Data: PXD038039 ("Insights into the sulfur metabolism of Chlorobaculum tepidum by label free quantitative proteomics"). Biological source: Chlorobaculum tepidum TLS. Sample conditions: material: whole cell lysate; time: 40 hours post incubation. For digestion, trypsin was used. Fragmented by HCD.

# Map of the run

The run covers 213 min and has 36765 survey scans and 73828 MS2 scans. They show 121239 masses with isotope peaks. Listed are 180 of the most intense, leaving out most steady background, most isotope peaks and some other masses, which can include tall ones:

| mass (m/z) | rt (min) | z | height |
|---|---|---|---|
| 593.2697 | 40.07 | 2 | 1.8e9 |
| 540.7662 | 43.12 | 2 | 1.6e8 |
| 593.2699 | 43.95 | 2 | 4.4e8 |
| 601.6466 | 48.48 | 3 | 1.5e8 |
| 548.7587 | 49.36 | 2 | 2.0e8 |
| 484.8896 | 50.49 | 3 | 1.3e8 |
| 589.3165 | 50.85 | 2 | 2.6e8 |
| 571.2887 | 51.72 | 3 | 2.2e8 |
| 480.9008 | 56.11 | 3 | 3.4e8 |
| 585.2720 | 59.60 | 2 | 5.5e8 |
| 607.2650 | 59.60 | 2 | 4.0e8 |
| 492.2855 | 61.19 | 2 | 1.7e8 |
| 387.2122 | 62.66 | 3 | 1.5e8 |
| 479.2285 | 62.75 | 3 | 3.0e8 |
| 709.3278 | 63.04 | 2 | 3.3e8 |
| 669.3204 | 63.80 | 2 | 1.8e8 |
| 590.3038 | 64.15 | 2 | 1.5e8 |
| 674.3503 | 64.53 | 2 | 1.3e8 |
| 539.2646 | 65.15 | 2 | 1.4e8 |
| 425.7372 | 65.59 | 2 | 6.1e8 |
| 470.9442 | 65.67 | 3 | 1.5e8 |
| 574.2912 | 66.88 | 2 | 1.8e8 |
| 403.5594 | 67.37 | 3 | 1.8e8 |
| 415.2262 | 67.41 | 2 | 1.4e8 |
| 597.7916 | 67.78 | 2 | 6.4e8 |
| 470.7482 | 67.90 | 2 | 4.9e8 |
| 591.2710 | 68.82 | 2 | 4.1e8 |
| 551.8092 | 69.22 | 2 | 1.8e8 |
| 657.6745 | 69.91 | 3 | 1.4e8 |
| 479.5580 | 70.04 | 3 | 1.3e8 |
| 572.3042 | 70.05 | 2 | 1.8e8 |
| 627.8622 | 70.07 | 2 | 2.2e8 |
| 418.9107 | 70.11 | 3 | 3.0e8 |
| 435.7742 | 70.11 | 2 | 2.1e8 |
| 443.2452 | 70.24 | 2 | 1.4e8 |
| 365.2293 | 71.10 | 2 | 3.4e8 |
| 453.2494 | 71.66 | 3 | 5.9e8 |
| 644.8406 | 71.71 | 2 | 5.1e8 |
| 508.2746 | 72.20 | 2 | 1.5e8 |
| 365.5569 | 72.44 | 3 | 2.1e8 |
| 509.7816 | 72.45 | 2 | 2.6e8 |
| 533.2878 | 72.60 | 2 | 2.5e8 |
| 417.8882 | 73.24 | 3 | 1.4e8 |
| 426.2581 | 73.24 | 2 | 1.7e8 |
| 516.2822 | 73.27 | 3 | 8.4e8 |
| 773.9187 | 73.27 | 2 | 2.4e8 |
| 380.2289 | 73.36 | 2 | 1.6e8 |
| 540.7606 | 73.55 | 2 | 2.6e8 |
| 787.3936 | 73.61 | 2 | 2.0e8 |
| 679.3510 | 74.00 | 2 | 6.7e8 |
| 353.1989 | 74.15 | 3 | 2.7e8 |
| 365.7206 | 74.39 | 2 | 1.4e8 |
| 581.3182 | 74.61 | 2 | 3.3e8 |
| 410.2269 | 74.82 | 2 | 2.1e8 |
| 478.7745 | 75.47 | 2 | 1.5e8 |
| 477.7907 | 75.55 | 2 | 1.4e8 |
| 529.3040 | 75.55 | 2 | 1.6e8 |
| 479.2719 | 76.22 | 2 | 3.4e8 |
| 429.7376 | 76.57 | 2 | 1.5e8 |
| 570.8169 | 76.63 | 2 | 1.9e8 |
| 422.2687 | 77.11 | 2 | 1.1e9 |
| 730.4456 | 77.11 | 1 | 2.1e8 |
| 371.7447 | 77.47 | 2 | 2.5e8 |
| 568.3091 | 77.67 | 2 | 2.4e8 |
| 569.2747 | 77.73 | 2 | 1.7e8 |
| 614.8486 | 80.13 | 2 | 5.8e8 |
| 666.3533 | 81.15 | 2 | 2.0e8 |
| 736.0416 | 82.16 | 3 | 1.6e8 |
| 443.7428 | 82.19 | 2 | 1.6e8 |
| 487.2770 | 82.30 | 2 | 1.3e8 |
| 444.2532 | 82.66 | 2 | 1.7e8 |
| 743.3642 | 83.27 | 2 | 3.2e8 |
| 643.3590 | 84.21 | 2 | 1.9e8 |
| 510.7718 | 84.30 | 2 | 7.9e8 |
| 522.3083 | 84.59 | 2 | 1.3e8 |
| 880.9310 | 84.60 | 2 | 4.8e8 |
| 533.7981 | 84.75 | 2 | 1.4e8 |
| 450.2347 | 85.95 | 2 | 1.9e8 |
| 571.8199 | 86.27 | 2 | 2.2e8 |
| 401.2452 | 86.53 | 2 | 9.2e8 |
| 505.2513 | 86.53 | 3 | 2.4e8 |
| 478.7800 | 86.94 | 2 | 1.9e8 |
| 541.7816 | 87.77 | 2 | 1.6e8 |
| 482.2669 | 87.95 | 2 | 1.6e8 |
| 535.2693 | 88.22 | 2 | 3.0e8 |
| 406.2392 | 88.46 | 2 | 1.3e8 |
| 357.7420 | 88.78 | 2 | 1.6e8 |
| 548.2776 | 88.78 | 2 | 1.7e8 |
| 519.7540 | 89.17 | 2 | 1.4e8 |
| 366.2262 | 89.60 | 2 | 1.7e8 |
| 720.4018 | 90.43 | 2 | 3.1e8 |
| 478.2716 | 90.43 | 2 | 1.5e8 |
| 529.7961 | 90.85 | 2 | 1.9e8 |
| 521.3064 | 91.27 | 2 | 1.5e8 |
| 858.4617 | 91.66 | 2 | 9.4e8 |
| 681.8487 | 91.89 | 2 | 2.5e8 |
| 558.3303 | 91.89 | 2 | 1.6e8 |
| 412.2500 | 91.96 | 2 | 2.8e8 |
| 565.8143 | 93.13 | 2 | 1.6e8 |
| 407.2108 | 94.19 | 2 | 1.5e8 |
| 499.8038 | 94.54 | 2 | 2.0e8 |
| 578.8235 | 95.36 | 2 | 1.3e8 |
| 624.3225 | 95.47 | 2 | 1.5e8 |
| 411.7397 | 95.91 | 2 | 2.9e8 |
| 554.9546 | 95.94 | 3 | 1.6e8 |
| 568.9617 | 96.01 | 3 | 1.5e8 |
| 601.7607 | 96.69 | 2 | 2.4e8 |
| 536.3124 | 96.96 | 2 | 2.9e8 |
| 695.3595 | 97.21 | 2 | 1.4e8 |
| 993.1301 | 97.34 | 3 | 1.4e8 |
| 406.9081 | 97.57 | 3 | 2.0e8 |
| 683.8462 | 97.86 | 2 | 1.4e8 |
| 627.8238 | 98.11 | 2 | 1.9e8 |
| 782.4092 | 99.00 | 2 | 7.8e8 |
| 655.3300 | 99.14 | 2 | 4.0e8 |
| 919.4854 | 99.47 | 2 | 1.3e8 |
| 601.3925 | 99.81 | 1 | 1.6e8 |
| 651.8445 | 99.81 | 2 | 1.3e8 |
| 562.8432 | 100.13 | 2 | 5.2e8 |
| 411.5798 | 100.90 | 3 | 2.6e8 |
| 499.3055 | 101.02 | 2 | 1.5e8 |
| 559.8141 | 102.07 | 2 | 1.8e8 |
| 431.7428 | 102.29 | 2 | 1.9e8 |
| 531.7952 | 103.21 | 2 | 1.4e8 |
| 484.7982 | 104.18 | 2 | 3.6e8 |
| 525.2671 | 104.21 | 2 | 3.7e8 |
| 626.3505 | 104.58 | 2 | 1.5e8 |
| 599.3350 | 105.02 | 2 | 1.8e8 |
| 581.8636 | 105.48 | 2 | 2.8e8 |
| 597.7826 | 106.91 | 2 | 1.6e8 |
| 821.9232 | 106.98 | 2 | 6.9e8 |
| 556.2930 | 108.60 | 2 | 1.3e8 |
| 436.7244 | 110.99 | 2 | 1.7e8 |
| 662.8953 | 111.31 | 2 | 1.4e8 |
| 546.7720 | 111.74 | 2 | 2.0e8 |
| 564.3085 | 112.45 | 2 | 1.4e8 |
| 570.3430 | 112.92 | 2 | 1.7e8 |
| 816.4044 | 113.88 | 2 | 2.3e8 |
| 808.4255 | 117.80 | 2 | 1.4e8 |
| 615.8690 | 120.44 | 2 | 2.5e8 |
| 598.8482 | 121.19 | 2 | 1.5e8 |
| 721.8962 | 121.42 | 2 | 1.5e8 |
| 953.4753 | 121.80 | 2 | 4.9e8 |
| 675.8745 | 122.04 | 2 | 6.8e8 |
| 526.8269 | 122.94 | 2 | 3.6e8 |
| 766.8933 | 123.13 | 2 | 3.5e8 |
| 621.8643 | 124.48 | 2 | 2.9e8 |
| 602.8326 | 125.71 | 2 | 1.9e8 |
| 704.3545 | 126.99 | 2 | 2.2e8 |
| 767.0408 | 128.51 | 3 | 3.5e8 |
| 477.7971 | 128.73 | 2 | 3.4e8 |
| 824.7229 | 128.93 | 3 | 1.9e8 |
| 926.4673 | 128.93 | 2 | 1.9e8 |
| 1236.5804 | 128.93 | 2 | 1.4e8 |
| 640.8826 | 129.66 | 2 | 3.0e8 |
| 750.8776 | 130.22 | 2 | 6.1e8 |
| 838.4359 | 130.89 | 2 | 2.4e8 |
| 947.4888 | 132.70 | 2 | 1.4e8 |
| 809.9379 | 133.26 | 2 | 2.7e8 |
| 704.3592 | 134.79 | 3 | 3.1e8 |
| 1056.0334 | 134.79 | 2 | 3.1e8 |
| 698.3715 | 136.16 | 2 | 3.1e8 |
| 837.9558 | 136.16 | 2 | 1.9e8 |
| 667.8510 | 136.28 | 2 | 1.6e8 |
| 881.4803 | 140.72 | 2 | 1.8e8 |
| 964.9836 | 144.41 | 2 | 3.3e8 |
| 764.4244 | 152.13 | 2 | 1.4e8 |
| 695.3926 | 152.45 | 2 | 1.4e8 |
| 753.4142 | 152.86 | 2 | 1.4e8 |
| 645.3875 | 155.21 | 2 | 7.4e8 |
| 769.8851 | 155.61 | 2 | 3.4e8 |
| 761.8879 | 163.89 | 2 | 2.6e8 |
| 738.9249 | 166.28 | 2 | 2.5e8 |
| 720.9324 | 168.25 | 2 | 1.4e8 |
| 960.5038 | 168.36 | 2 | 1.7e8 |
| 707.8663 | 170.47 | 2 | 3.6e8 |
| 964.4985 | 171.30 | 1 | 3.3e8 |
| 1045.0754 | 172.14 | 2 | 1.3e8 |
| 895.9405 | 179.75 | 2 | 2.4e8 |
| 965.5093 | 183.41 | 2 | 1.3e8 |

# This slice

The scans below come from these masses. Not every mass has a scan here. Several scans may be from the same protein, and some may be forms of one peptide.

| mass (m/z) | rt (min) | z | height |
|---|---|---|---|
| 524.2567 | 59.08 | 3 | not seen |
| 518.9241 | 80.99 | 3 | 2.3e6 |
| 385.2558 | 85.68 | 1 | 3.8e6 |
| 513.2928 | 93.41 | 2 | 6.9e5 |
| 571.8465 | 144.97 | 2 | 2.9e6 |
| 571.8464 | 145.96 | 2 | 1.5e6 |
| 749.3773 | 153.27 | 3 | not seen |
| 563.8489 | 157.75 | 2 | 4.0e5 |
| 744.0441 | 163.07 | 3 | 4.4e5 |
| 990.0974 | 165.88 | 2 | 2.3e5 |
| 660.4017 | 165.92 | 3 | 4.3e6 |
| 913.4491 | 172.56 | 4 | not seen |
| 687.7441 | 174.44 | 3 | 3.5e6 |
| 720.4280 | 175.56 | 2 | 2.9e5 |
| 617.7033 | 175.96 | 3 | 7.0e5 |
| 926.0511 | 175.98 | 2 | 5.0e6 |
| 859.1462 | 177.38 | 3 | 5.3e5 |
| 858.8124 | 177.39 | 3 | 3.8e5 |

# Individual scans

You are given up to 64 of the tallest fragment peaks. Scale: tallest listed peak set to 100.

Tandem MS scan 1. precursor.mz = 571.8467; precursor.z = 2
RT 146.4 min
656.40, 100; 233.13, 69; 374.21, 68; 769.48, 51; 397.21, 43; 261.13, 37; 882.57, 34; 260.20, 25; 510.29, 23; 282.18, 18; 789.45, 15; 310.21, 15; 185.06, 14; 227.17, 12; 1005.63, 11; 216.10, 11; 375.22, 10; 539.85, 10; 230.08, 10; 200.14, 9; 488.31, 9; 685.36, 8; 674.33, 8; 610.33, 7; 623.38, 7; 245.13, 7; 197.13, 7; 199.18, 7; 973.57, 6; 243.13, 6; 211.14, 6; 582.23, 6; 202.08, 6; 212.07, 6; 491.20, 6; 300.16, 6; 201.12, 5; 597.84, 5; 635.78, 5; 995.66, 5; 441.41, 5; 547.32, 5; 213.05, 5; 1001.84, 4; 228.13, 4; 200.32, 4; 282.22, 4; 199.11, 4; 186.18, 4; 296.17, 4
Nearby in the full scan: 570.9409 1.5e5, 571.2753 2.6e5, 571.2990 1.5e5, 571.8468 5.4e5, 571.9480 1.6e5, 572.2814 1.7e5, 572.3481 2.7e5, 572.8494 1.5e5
Candidate peptides:
1) M(ox)LIIPAIDIK | almost certain, 99%
Assigned peaks: b2-64 (197.13); internal LI-28 (199.18); internal IP (211.14); internal LI (227.17); a2 (233.13); y2 (260.20); b2 (261.13); internal IPA (282.18); internal AID (300.16); b3-64 (310.21); b3 (374.21); y3 (375.22); internal PAID (397.21); y4 (488.31); internal PAIDI (510.29); precursor-64(2+) (539.85); y6 (656.40); y7 (769.48); y8 (882.57); y9 (995.66)

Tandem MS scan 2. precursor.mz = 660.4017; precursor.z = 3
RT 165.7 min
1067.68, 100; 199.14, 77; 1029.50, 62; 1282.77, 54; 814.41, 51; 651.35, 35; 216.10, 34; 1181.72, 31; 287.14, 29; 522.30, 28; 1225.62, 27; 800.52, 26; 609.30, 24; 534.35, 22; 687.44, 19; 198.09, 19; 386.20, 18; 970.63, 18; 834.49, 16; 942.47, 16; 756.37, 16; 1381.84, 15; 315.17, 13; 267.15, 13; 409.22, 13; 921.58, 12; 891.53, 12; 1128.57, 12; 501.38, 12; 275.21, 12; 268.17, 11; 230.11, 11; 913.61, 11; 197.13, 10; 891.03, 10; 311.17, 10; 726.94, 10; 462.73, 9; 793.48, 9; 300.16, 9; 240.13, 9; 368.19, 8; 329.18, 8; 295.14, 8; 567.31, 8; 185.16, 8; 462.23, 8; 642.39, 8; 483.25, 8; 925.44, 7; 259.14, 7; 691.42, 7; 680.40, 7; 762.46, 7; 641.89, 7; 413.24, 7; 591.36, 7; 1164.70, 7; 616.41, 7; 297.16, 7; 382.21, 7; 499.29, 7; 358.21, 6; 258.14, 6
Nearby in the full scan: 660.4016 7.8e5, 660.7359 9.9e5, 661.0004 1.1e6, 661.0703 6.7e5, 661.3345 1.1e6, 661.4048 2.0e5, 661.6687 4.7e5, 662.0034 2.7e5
Candidate peptides:
1) VVIGSAAVTNPGLIADLLKK | almost certain, 99%
Assigned peaks: internal TN-18 (198.09); b2 (199.14); internal TN (216.10); internal SAA (230.11); internal IGS-18 (240.13); internal IGS (258.14); internal PGL (268.17); y2 (275.21); internal GSAA (287.14); internal VTN-18 (297.16); internal IAD (300.16); internal VTN (315.17); internal IGSA (329.18); internal NPGL (382.21); internal AVTN (386.20); internal LIAD (413.24); y4 (501.38); y10(2+) (534.35); internal PGLIAD (567.31); y11(2+) (591.36); y5 (616.41); y12(2+) (641.89); y12(2+) M+1 (642.39); y6 (687.44); y13(2+) (691.42); y14(2+) (726.94); y15(2+) (762.46); y7 (800.52); y17(2+) (834.49); y18(2+) (891.03); y18(2+) M+1 (891.53); y8 (913.61); y9 (970.63); y10 (1067.68); y11-17 (1164.70); y11 (1181.72); y12 (1282.77); y13 (1381.84)

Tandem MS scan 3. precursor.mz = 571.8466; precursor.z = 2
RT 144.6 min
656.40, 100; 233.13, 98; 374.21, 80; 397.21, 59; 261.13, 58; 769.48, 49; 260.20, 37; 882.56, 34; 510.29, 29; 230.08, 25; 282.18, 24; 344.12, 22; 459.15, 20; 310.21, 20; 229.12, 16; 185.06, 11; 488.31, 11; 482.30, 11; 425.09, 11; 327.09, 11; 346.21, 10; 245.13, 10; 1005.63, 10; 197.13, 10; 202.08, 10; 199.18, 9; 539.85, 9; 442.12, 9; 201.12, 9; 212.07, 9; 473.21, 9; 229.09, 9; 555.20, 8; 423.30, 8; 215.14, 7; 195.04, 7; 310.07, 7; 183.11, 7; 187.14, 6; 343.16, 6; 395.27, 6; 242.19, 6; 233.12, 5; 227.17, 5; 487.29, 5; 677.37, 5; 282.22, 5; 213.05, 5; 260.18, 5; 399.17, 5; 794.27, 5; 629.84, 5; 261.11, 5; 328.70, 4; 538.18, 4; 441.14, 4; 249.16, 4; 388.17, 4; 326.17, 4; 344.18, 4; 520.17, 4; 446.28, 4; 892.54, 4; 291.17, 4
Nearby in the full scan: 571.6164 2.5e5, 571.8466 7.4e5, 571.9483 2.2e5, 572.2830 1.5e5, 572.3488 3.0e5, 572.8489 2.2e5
Same precursor as scan 1, but 2 min earlier. Recurring here: that scan's b2, b3, y2, y4, y6, y7 and y8.
Candidate peptides:
1) M(ox)LIIPAIDIK | almost certain, 99%
Assigned peaks: b2-64 (197.13); internal LI-28 (199.18); internal ID-28 (201.12); internal LI (227.17); internal ID (229.12); a2 (233.13); y2-18 (242.19); y2 (260.20); b2 (261.13); internal IPA (282.18); b3-64 (310.21); y6(2+) (328.70); a3 (346.21); b3 (374.21); internal IIPA (395.27); internal PAID (397.21); b4-64 (423.30); b4 (487.29); y4 (488.31); internal PAIDI (510.29); precursor-64(2+) (539.85); y6 (656.40); y7 (769.48); y8 (882.56)

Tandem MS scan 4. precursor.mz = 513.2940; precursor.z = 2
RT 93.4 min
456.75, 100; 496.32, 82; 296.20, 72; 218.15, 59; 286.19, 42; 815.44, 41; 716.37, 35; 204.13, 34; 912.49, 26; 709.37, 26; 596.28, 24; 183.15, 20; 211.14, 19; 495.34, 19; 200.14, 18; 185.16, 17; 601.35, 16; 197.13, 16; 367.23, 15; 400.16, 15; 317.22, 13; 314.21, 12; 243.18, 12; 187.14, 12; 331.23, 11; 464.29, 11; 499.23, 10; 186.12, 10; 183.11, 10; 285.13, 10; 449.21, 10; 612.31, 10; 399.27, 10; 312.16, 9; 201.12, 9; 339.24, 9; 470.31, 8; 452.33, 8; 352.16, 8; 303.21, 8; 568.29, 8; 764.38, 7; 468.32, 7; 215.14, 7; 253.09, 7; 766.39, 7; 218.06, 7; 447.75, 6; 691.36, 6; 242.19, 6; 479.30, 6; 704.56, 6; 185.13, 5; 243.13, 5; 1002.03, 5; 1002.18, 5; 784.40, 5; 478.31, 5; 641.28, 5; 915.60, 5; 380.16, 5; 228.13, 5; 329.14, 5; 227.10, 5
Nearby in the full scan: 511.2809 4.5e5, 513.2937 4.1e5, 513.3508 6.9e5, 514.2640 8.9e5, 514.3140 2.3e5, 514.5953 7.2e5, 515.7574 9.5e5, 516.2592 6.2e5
Candidate peptides:
1) LPVDHFIGK | almost certain, 99%
Assigned peaks: a2 (183.15); y2-18 (186.12); y2 (204.13); b2 (211.14); internal PVD (312.16); y3 (317.22); internal VDH (352.16); internal DHF (400.16); y8-18(2+) (447.75); internal PVDH (449.21); y8(2+) (456.75); y4 (464.29); internal VDHF (499.23); internal PVDHF (596.28); y5 (601.35); b6-18 (691.36); b6 (709.37); y6 (716.37); y7 (815.44); y8 (912.49)

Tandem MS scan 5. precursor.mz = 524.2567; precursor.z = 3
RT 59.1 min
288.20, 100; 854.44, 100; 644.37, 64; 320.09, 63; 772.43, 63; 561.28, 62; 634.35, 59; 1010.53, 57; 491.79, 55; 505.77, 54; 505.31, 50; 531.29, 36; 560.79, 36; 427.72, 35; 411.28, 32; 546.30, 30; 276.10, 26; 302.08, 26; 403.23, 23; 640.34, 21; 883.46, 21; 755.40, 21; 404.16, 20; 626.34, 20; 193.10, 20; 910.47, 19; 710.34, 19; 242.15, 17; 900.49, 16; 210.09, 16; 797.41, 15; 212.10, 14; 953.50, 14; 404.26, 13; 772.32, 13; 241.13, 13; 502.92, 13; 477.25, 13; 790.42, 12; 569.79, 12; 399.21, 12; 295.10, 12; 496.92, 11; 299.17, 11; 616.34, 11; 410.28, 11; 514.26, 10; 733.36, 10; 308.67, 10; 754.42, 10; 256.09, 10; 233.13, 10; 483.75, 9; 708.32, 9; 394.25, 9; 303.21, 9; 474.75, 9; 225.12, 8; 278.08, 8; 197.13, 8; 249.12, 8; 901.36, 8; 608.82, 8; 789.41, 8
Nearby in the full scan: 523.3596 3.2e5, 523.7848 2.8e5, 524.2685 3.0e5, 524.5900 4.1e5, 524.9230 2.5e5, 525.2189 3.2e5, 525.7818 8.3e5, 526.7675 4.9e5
Candidate peptides:
1) DGM(ox)LQGVGYETTKR | almost certain, 99%
Assigned peaks: internal LQ (242.15); b3-64 (256.09); internal LQG (299.17); b3-18 (302.08); y2 (303.21); y5-18(2+) (308.67); b3 (320.09); y6(2+) (399.21); y3 (404.26); y7(2+) (427.72); y8(2+) (477.25); precursor-64(3+) (502.92); y4 (505.31); y9(2+) (505.77); y10-18(2+) (560.79); y10-17(2+) (561.28); y10(2+) (569.79); y5-18 (616.34); y11(2+) (626.34); y5 (634.35); b8-64 (710.34); y6 (797.41); y7 (854.44); y8 (953.50); y9 (1010.53)
Further peaks fit a co-eluting peptide: M(ox)QQLQDLR [z=2] - b2 (276.10); y2 (288.20); y3 (403.23); b3 (404.16); y4 (531.29); y5 (644.37); y6 (772.43); y7 (900.49)

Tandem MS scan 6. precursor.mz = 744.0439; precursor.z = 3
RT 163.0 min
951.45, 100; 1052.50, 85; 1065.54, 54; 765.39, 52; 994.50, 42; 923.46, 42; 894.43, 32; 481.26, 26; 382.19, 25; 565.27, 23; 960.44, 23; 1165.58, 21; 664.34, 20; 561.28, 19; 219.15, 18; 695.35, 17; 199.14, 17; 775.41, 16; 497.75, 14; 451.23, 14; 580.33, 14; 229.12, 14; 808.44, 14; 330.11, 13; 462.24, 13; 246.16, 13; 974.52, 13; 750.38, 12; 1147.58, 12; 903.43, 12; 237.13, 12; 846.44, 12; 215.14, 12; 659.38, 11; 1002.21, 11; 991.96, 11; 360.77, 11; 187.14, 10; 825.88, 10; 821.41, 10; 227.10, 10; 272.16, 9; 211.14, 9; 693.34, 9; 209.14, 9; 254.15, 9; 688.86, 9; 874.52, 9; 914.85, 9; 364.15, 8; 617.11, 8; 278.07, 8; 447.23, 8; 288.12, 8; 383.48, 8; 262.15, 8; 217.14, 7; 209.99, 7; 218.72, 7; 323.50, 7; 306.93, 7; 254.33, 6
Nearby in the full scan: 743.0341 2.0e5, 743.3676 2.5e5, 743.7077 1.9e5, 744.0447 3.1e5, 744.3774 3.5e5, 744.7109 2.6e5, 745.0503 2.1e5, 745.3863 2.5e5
Candidate peptides:
1) MIHVVDLDAALTGETVNFER | almost certain, 99%
Assigned peaks: internal LT-28 (187.14); internal VV (199.14); internal HV-28 (209.14); internal LT (215.14); a2 (217.14); internal DL (229.12); internal HV (237.13); internal LTG-18 (254.15); internal LTG (272.16); internal TGE (288.12); b3 (382.19); y3 (451.23); b8(2+) (462.24); b4 (481.26); b9(2+) (497.75); y4 (565.27); b5 (580.33); y5 (664.34); b6 (695.35); y6 (765.39); b7 (808.44); y7 (894.43); b8 (923.46); y8 (951.45); b9 (994.50); y9 (1052.50); b10 (1065.54); y10-18 (1147.58); y10 (1165.58)

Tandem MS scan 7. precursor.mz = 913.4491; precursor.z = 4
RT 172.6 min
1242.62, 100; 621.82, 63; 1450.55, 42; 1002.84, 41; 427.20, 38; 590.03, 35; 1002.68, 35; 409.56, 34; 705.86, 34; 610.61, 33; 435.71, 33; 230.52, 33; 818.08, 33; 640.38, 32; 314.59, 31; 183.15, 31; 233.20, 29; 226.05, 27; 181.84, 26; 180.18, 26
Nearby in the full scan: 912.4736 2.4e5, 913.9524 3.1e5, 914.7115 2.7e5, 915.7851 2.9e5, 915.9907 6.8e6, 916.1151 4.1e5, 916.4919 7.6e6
Candidate peptides:
1) M(ox)HIVDLSYPVTADMPLWPGTPAPNFSDLHTVGR | less likely, 35%
2) MHIVDLSYPVTADM(ox)PLWPGTPAPNFSDLHTVGR | less likely, 20%
3) something else | about even, 45%
These differ only in where the modification sits.
Assigned peaks under the best match: y11(2+) (621.82); y13(2+) (705.86); y11 (1242.62)

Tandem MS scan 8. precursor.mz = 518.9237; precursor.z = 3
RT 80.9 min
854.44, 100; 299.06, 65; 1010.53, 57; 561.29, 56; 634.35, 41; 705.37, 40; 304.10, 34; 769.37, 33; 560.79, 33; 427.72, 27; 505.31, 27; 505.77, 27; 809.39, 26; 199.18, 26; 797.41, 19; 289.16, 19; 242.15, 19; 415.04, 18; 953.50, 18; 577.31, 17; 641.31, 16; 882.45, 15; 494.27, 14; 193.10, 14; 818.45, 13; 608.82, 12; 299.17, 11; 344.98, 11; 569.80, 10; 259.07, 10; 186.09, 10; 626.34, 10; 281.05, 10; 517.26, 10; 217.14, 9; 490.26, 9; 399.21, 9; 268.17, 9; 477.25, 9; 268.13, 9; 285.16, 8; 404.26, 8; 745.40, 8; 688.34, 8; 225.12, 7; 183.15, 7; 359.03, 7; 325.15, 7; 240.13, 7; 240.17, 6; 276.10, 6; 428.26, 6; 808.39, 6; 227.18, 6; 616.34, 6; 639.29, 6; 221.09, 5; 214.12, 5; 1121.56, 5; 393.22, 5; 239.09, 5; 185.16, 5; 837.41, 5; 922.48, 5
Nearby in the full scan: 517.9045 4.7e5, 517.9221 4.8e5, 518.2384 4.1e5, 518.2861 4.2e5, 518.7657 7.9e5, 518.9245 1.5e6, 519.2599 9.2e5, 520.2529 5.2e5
Relative to scan 5, the neutral mass is about 16.00 Da lighter. Recurring here: scan 5's y7, y7(2+), y8, y8(2+), y9, y9(2+), y10(2+) and y11(2+). Shifted by that mass: that scan's b3 to 304.10.
Candidate peptides:
1) DGMLQGVGYETTKR | almost certain, 99%
Assigned peaks: internal QG (186.09); internal GY-28 (193.10); internal GVG (214.12); internal GY (221.09); internal LQ (242.15); a3 (276.10); internal QGV (285.16); internal LQG (299.17); b3 (304.10); y6(2+) (399.21); y3 (404.26); y7(2+) (427.72); y8(2+) (477.25); y4 (505.31); y9(2+) (505.77); y10-18(2+) (560.79); y10-17(2+) (561.29); y10(2+) (569.80); y5-18 (616.34); y11(2+) (626.34); y5 (634.35); y6 (797.41); y7-17 (837.41); y7 (854.44); y8 (953.50); y9 (1010.53); y10-17 (1121.56)

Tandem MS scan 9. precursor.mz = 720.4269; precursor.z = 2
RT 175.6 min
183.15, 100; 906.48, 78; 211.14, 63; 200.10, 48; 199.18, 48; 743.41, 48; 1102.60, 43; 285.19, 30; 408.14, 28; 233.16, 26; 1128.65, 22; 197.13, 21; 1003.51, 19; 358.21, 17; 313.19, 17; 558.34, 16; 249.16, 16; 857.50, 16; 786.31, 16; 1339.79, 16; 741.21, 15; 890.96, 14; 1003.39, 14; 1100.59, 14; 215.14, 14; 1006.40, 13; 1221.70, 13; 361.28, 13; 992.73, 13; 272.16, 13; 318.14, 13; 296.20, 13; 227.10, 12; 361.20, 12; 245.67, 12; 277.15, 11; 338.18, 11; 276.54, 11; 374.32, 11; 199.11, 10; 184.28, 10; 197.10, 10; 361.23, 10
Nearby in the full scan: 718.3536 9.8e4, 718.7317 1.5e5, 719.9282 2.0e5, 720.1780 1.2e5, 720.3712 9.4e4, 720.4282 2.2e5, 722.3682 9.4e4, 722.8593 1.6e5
Candidate peptides: no peptide assigned

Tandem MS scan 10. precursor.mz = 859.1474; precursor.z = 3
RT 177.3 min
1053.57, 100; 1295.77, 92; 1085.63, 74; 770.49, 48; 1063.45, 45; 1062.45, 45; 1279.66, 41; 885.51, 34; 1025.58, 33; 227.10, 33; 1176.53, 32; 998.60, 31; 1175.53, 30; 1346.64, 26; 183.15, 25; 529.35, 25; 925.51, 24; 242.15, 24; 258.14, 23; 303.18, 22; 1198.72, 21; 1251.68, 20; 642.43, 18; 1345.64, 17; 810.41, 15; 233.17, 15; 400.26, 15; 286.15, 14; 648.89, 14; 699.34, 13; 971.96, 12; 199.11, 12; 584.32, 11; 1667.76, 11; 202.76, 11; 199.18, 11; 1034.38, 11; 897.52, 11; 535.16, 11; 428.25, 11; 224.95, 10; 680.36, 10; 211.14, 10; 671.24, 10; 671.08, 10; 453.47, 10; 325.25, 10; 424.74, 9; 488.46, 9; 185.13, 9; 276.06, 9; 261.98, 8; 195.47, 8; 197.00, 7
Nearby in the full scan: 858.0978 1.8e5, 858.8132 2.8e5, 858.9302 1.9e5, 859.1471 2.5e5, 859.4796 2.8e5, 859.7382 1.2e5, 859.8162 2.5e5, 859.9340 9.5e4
Candidate peptides:
1) GALLDLRDAQPEPLSLDQLLLQR with an M+1 precursor | almost certain, 99%
Assigned peaks: internal PL-28 (183.15); internal AL (185.13); internal PE-28 (199.11); internal PL (211.14); internal PE (227.10); b3 (242.15); y2-17 (286.15); y2 (303.18); y4 (529.35); y5 (642.43); y6 (770.49); y7 (885.51); a9 (897.52); b9 (925.51); y8 (998.60); a10 (1025.58); b10 (1053.57); y9 (1085.63); y10 (1198.72); a12 (1251.68); b12 (1279.66); y11 (1295.77)

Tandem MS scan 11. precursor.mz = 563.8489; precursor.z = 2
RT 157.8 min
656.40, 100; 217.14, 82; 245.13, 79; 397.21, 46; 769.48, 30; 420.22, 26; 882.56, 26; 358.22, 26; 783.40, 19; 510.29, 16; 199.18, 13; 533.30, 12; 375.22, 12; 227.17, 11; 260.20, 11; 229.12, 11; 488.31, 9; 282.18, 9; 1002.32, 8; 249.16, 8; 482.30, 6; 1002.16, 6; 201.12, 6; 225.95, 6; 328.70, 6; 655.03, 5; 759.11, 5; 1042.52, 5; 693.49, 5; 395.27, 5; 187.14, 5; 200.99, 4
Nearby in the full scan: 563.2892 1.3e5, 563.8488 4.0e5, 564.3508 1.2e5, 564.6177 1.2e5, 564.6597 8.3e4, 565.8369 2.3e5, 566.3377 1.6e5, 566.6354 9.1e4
Against scan 3, this peptide measures about 16.00 Da lighter. Recurring here: scan 3's y2, y4, y6, y6(2+), y7 and y8. Shifted by that mass: that scan's b2 to 245.13, b3 to 358.22.
Candidate peptides:
1) MLIIPAIDIK | almost certain, 99%
Assigned peaks: internal LI-28 (199.18); internal ID-28 (201.12); a2 (217.14); internal LI (227.17); internal ID (229.12); b2 (245.13); y2 (260.20); internal IPA (282.18); y6(2+) (328.70); b3 (358.22); y3 (375.22); internal IIPA (395.27); internal PAID (397.21); y4 (488.31); internal PAIDI (510.29); y6 (656.40); y7 (769.48); y8 (882.56)

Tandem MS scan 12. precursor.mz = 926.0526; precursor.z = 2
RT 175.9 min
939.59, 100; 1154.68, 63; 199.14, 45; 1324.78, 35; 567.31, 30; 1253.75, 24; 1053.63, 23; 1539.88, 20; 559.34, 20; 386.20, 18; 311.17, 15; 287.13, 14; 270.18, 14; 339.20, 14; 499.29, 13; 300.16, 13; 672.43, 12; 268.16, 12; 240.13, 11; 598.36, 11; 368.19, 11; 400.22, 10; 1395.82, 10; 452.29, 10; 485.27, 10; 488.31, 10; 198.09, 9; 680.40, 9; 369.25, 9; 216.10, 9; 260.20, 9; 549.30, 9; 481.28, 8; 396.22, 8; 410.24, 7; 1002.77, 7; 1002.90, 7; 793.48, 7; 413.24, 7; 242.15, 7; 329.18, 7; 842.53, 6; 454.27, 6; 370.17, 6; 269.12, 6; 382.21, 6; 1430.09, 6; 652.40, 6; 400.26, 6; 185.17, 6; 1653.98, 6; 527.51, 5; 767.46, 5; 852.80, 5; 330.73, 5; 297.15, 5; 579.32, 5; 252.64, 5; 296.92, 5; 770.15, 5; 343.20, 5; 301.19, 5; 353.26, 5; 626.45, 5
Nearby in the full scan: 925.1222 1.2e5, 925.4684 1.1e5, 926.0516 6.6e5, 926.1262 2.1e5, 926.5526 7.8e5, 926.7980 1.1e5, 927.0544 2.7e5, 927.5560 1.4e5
Against scan 2, the neutral mass is about 128.09 Da lighter. Recurring here: that scan's b2. Shifted by that mass: scan 2's y5 to 488.31 (y4 here), y6 to 559.34 (y5 here), y7 to 672.43 (y6 here), y9 to 842.53 (y8 here), y10 to 939.59 (y9 here).
Candidate peptides:
1) VVIGSAAVTNPGLIADLLK | almost certain, 99%
Assigned peaks: internal TN-18 (198.09); b2 (199.14); internal TN (216.10); internal AAV (242.15); y2 (260.20); internal PGL (268.16); internal NPG (269.12); internal VIG (270.18); internal GSAA (287.13); internal IAD (300.16); internal IGSA (329.18); internal AAVT (343.20); b4 (369.25); internal TNPG (370.17); internal NPGL (382.21); internal AVTN (386.20); internal LIAD (413.24); internal PGLIA (452.29); y4 (488.31); y5 (559.34); internal PGLIAD (567.31); b7 (598.36); y6 (672.43); y8 (842.53); y9 (939.59); y10 (1053.63); y11 (1154.68); y12 (1253.75); y13 (1324.78); y14 (1395.82); y16 (1539.88)

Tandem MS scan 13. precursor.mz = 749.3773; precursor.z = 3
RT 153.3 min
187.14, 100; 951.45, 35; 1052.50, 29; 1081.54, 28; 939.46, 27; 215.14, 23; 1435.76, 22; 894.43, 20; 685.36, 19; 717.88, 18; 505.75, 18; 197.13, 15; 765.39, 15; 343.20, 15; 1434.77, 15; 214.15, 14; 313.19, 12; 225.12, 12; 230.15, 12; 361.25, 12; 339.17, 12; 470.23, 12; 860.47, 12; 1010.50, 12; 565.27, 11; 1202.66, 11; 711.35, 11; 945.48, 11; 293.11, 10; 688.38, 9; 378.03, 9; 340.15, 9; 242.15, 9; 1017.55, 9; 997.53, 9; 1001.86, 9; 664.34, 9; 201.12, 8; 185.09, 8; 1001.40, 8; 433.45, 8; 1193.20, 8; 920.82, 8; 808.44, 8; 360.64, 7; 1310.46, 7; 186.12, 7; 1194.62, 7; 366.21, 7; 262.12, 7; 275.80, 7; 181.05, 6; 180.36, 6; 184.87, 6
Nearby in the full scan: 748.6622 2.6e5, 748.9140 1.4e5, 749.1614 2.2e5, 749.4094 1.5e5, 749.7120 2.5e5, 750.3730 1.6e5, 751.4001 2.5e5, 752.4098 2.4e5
Relative to scan 6, the neutral mass is about 16.00 Da heavier. The peaks in common include that scan's y4, y5, y6, y7, y8 and y9. Shifted by that mass, divided by the ion's charge: scan 6's b6 to 711.35, b8 to 939.46, b8(2+) to 470.23, b9 to 1010.50, b9(2+) to 505.75.
Candidate peptides:
1) M(ox)IHVVDLDAALTGETVNFER | almost certain, 99%
Assigned peaks: b2-64 (197.13); internal ALTG (343.20); b8(2+) (470.23); b9(2+) (505.75); y4 (565.27); y5 (664.34); b6 (711.35); y6 (765.39); y7 (894.43); b8 (939.46); y8 (951.45); b9 (1010.50); y9 (1052.50); b10 (1081.54); b11 (1194.62)

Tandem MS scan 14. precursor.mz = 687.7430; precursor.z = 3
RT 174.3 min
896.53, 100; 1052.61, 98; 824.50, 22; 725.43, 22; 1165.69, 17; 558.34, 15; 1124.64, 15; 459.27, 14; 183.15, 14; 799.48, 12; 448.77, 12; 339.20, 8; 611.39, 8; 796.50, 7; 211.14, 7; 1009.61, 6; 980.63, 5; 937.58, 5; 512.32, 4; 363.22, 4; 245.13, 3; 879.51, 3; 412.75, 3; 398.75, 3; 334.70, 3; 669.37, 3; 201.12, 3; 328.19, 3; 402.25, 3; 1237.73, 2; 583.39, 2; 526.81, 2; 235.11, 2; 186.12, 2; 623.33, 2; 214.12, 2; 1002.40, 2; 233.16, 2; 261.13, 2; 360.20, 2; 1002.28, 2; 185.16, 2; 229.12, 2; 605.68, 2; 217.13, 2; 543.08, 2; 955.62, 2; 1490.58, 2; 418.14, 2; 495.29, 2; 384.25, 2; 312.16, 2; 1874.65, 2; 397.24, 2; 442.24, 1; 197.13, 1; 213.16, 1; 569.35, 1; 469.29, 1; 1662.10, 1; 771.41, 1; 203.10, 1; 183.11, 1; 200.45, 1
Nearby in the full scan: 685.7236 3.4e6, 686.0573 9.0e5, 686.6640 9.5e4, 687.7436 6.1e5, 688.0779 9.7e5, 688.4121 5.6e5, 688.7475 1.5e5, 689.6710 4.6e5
Candidate peptides:
1) IREIVNVLDIPIQVGGGIR | almost certain, 99%
Assigned peaks: internal IP-28 (183.15); internal IV-28 (185.16); internal VN-28 (186.12); internal LD-28 (201.12); internal IP (211.14); internal IV (213.16); internal VN (214.12); internal LD (229.12); internal VLD (328.19); internal PIQ (339.20); b6(2+) (363.22); y4 (402.25); b7(2+) (412.75); y9(2+) (448.77); y5 (459.27); b8(2+) (469.29); b4-17 (495.29); b4 (512.32); b9(2+) (526.81); y6 (558.34); a5 (583.39); b5 (611.39); y7-17 (669.37); b6 (725.43); a7 (796.50); y8 (799.48); b7 (824.50); y9-17 (879.51); y9 (896.53); b8 (937.58); y10 (1009.61); b9 (1052.61); y11 (1124.64); b10 (1165.69); y12 (1237.73)

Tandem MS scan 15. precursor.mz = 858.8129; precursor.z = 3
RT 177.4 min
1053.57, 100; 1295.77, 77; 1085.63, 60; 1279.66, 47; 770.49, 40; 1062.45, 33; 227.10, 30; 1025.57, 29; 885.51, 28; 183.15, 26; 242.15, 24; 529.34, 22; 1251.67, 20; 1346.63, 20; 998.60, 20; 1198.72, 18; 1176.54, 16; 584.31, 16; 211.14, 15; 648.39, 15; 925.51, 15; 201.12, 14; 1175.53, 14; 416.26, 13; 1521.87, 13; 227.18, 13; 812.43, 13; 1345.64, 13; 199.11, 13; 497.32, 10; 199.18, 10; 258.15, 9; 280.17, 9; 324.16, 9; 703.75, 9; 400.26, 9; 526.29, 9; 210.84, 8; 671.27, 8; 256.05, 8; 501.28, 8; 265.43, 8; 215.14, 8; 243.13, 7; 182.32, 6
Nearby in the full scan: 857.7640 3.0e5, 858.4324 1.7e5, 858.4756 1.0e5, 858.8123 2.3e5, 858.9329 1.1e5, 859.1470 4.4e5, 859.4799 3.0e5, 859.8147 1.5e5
Candidate peptides:
1) GALLDLRDAQPEPLSLDQLLLQR | almost certain, 99%
Assigned peaks: internal PL-28 (183.15); internal PE-28 (199.11); internal LL-28 (199.18); internal LS (201.12); internal PL (211.14); internal PE (227.10); internal LL (227.18); b3 (242.15); internal PEP (324.16); y3 (416.26); internal PLSLD (526.29); y4 (529.34); y11(2+) (648.39); y6 (770.49); y7 (885.51); b9 (925.51); y8 (998.60); a10 (1025.57); b10 (1053.57); y9 (1085.63); y10 (1198.72); a12 (1251.67); b12 (1279.66); y11 (1295.77); y13 (1521.87)

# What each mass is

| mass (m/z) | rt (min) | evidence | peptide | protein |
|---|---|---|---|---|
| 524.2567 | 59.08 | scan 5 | DGM(ox)LQGVGYETTKR | hisA |
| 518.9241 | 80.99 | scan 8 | DGMLQGVGYETTKR | hisA |
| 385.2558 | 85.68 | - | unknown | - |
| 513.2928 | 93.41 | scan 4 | LPVDHFIGK | Cyclase family protein (Q8KA98) |
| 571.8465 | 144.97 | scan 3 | M(ox)LIIPAIDIK | hisA |
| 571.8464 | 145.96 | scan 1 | M(ox)LIIPAIDIK | hisA |
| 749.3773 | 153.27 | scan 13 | M(ox)IHVVDLDAALTGETVNFER | hisA |
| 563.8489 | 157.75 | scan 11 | MLIIPAIDIK | hisA |
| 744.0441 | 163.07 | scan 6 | MIHVVDLDAALTGETVNFER | hisA |
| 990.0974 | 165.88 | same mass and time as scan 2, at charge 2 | VVIGSAAVTNPGLIADLLKK | hisA |
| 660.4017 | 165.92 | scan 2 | VVIGSAAVTNPGLIADLLKK | hisA |
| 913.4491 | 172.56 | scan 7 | M(ox)HIVDLSYPVTADMPLWPGTPAPNFSDLHTVGR (only a guess) | Cyclase family protein (Q8KA98), if the peptide is right |
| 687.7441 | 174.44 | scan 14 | IREIVNVLDIPIQVGGGIR | hisA |
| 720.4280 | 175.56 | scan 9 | unknown | - |
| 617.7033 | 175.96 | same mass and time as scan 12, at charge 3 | VVIGSAAVTNPGLIADLLK | hisA |
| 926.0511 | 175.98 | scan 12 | VVIGSAAVTNPGLIADLLK | hisA |
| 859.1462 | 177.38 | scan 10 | GALLDLRDAQPEPLSLDQLLLQR with an M+1 precursor | Cyclase family protein (Q8KA98) |
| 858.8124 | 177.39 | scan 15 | GALLDLRDAQPEPLSLDQLLLQR | Cyclase family protein (Q8KA98) |

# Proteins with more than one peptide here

- Scans 1, 2, 3, 5, 6, 8, 11, 12, 13 and 14: 6 peptides of 1-(5-phosphoribosyl)-5-[(5-phosphoribosylamino)methylideneamino] imidazole-4-carboxamide isomerase (hisA, Q8KF55). These scans cover residues 1-10, 46-84, 100-119 and 172-185 of its 260 residues.
- Scans 4, 10 and 15: 2 peptides of Cyclase family protein (CT2269, Q8KA98). These scans cover residues 67-98 of its 220 residues. Scan 7 may belong here too.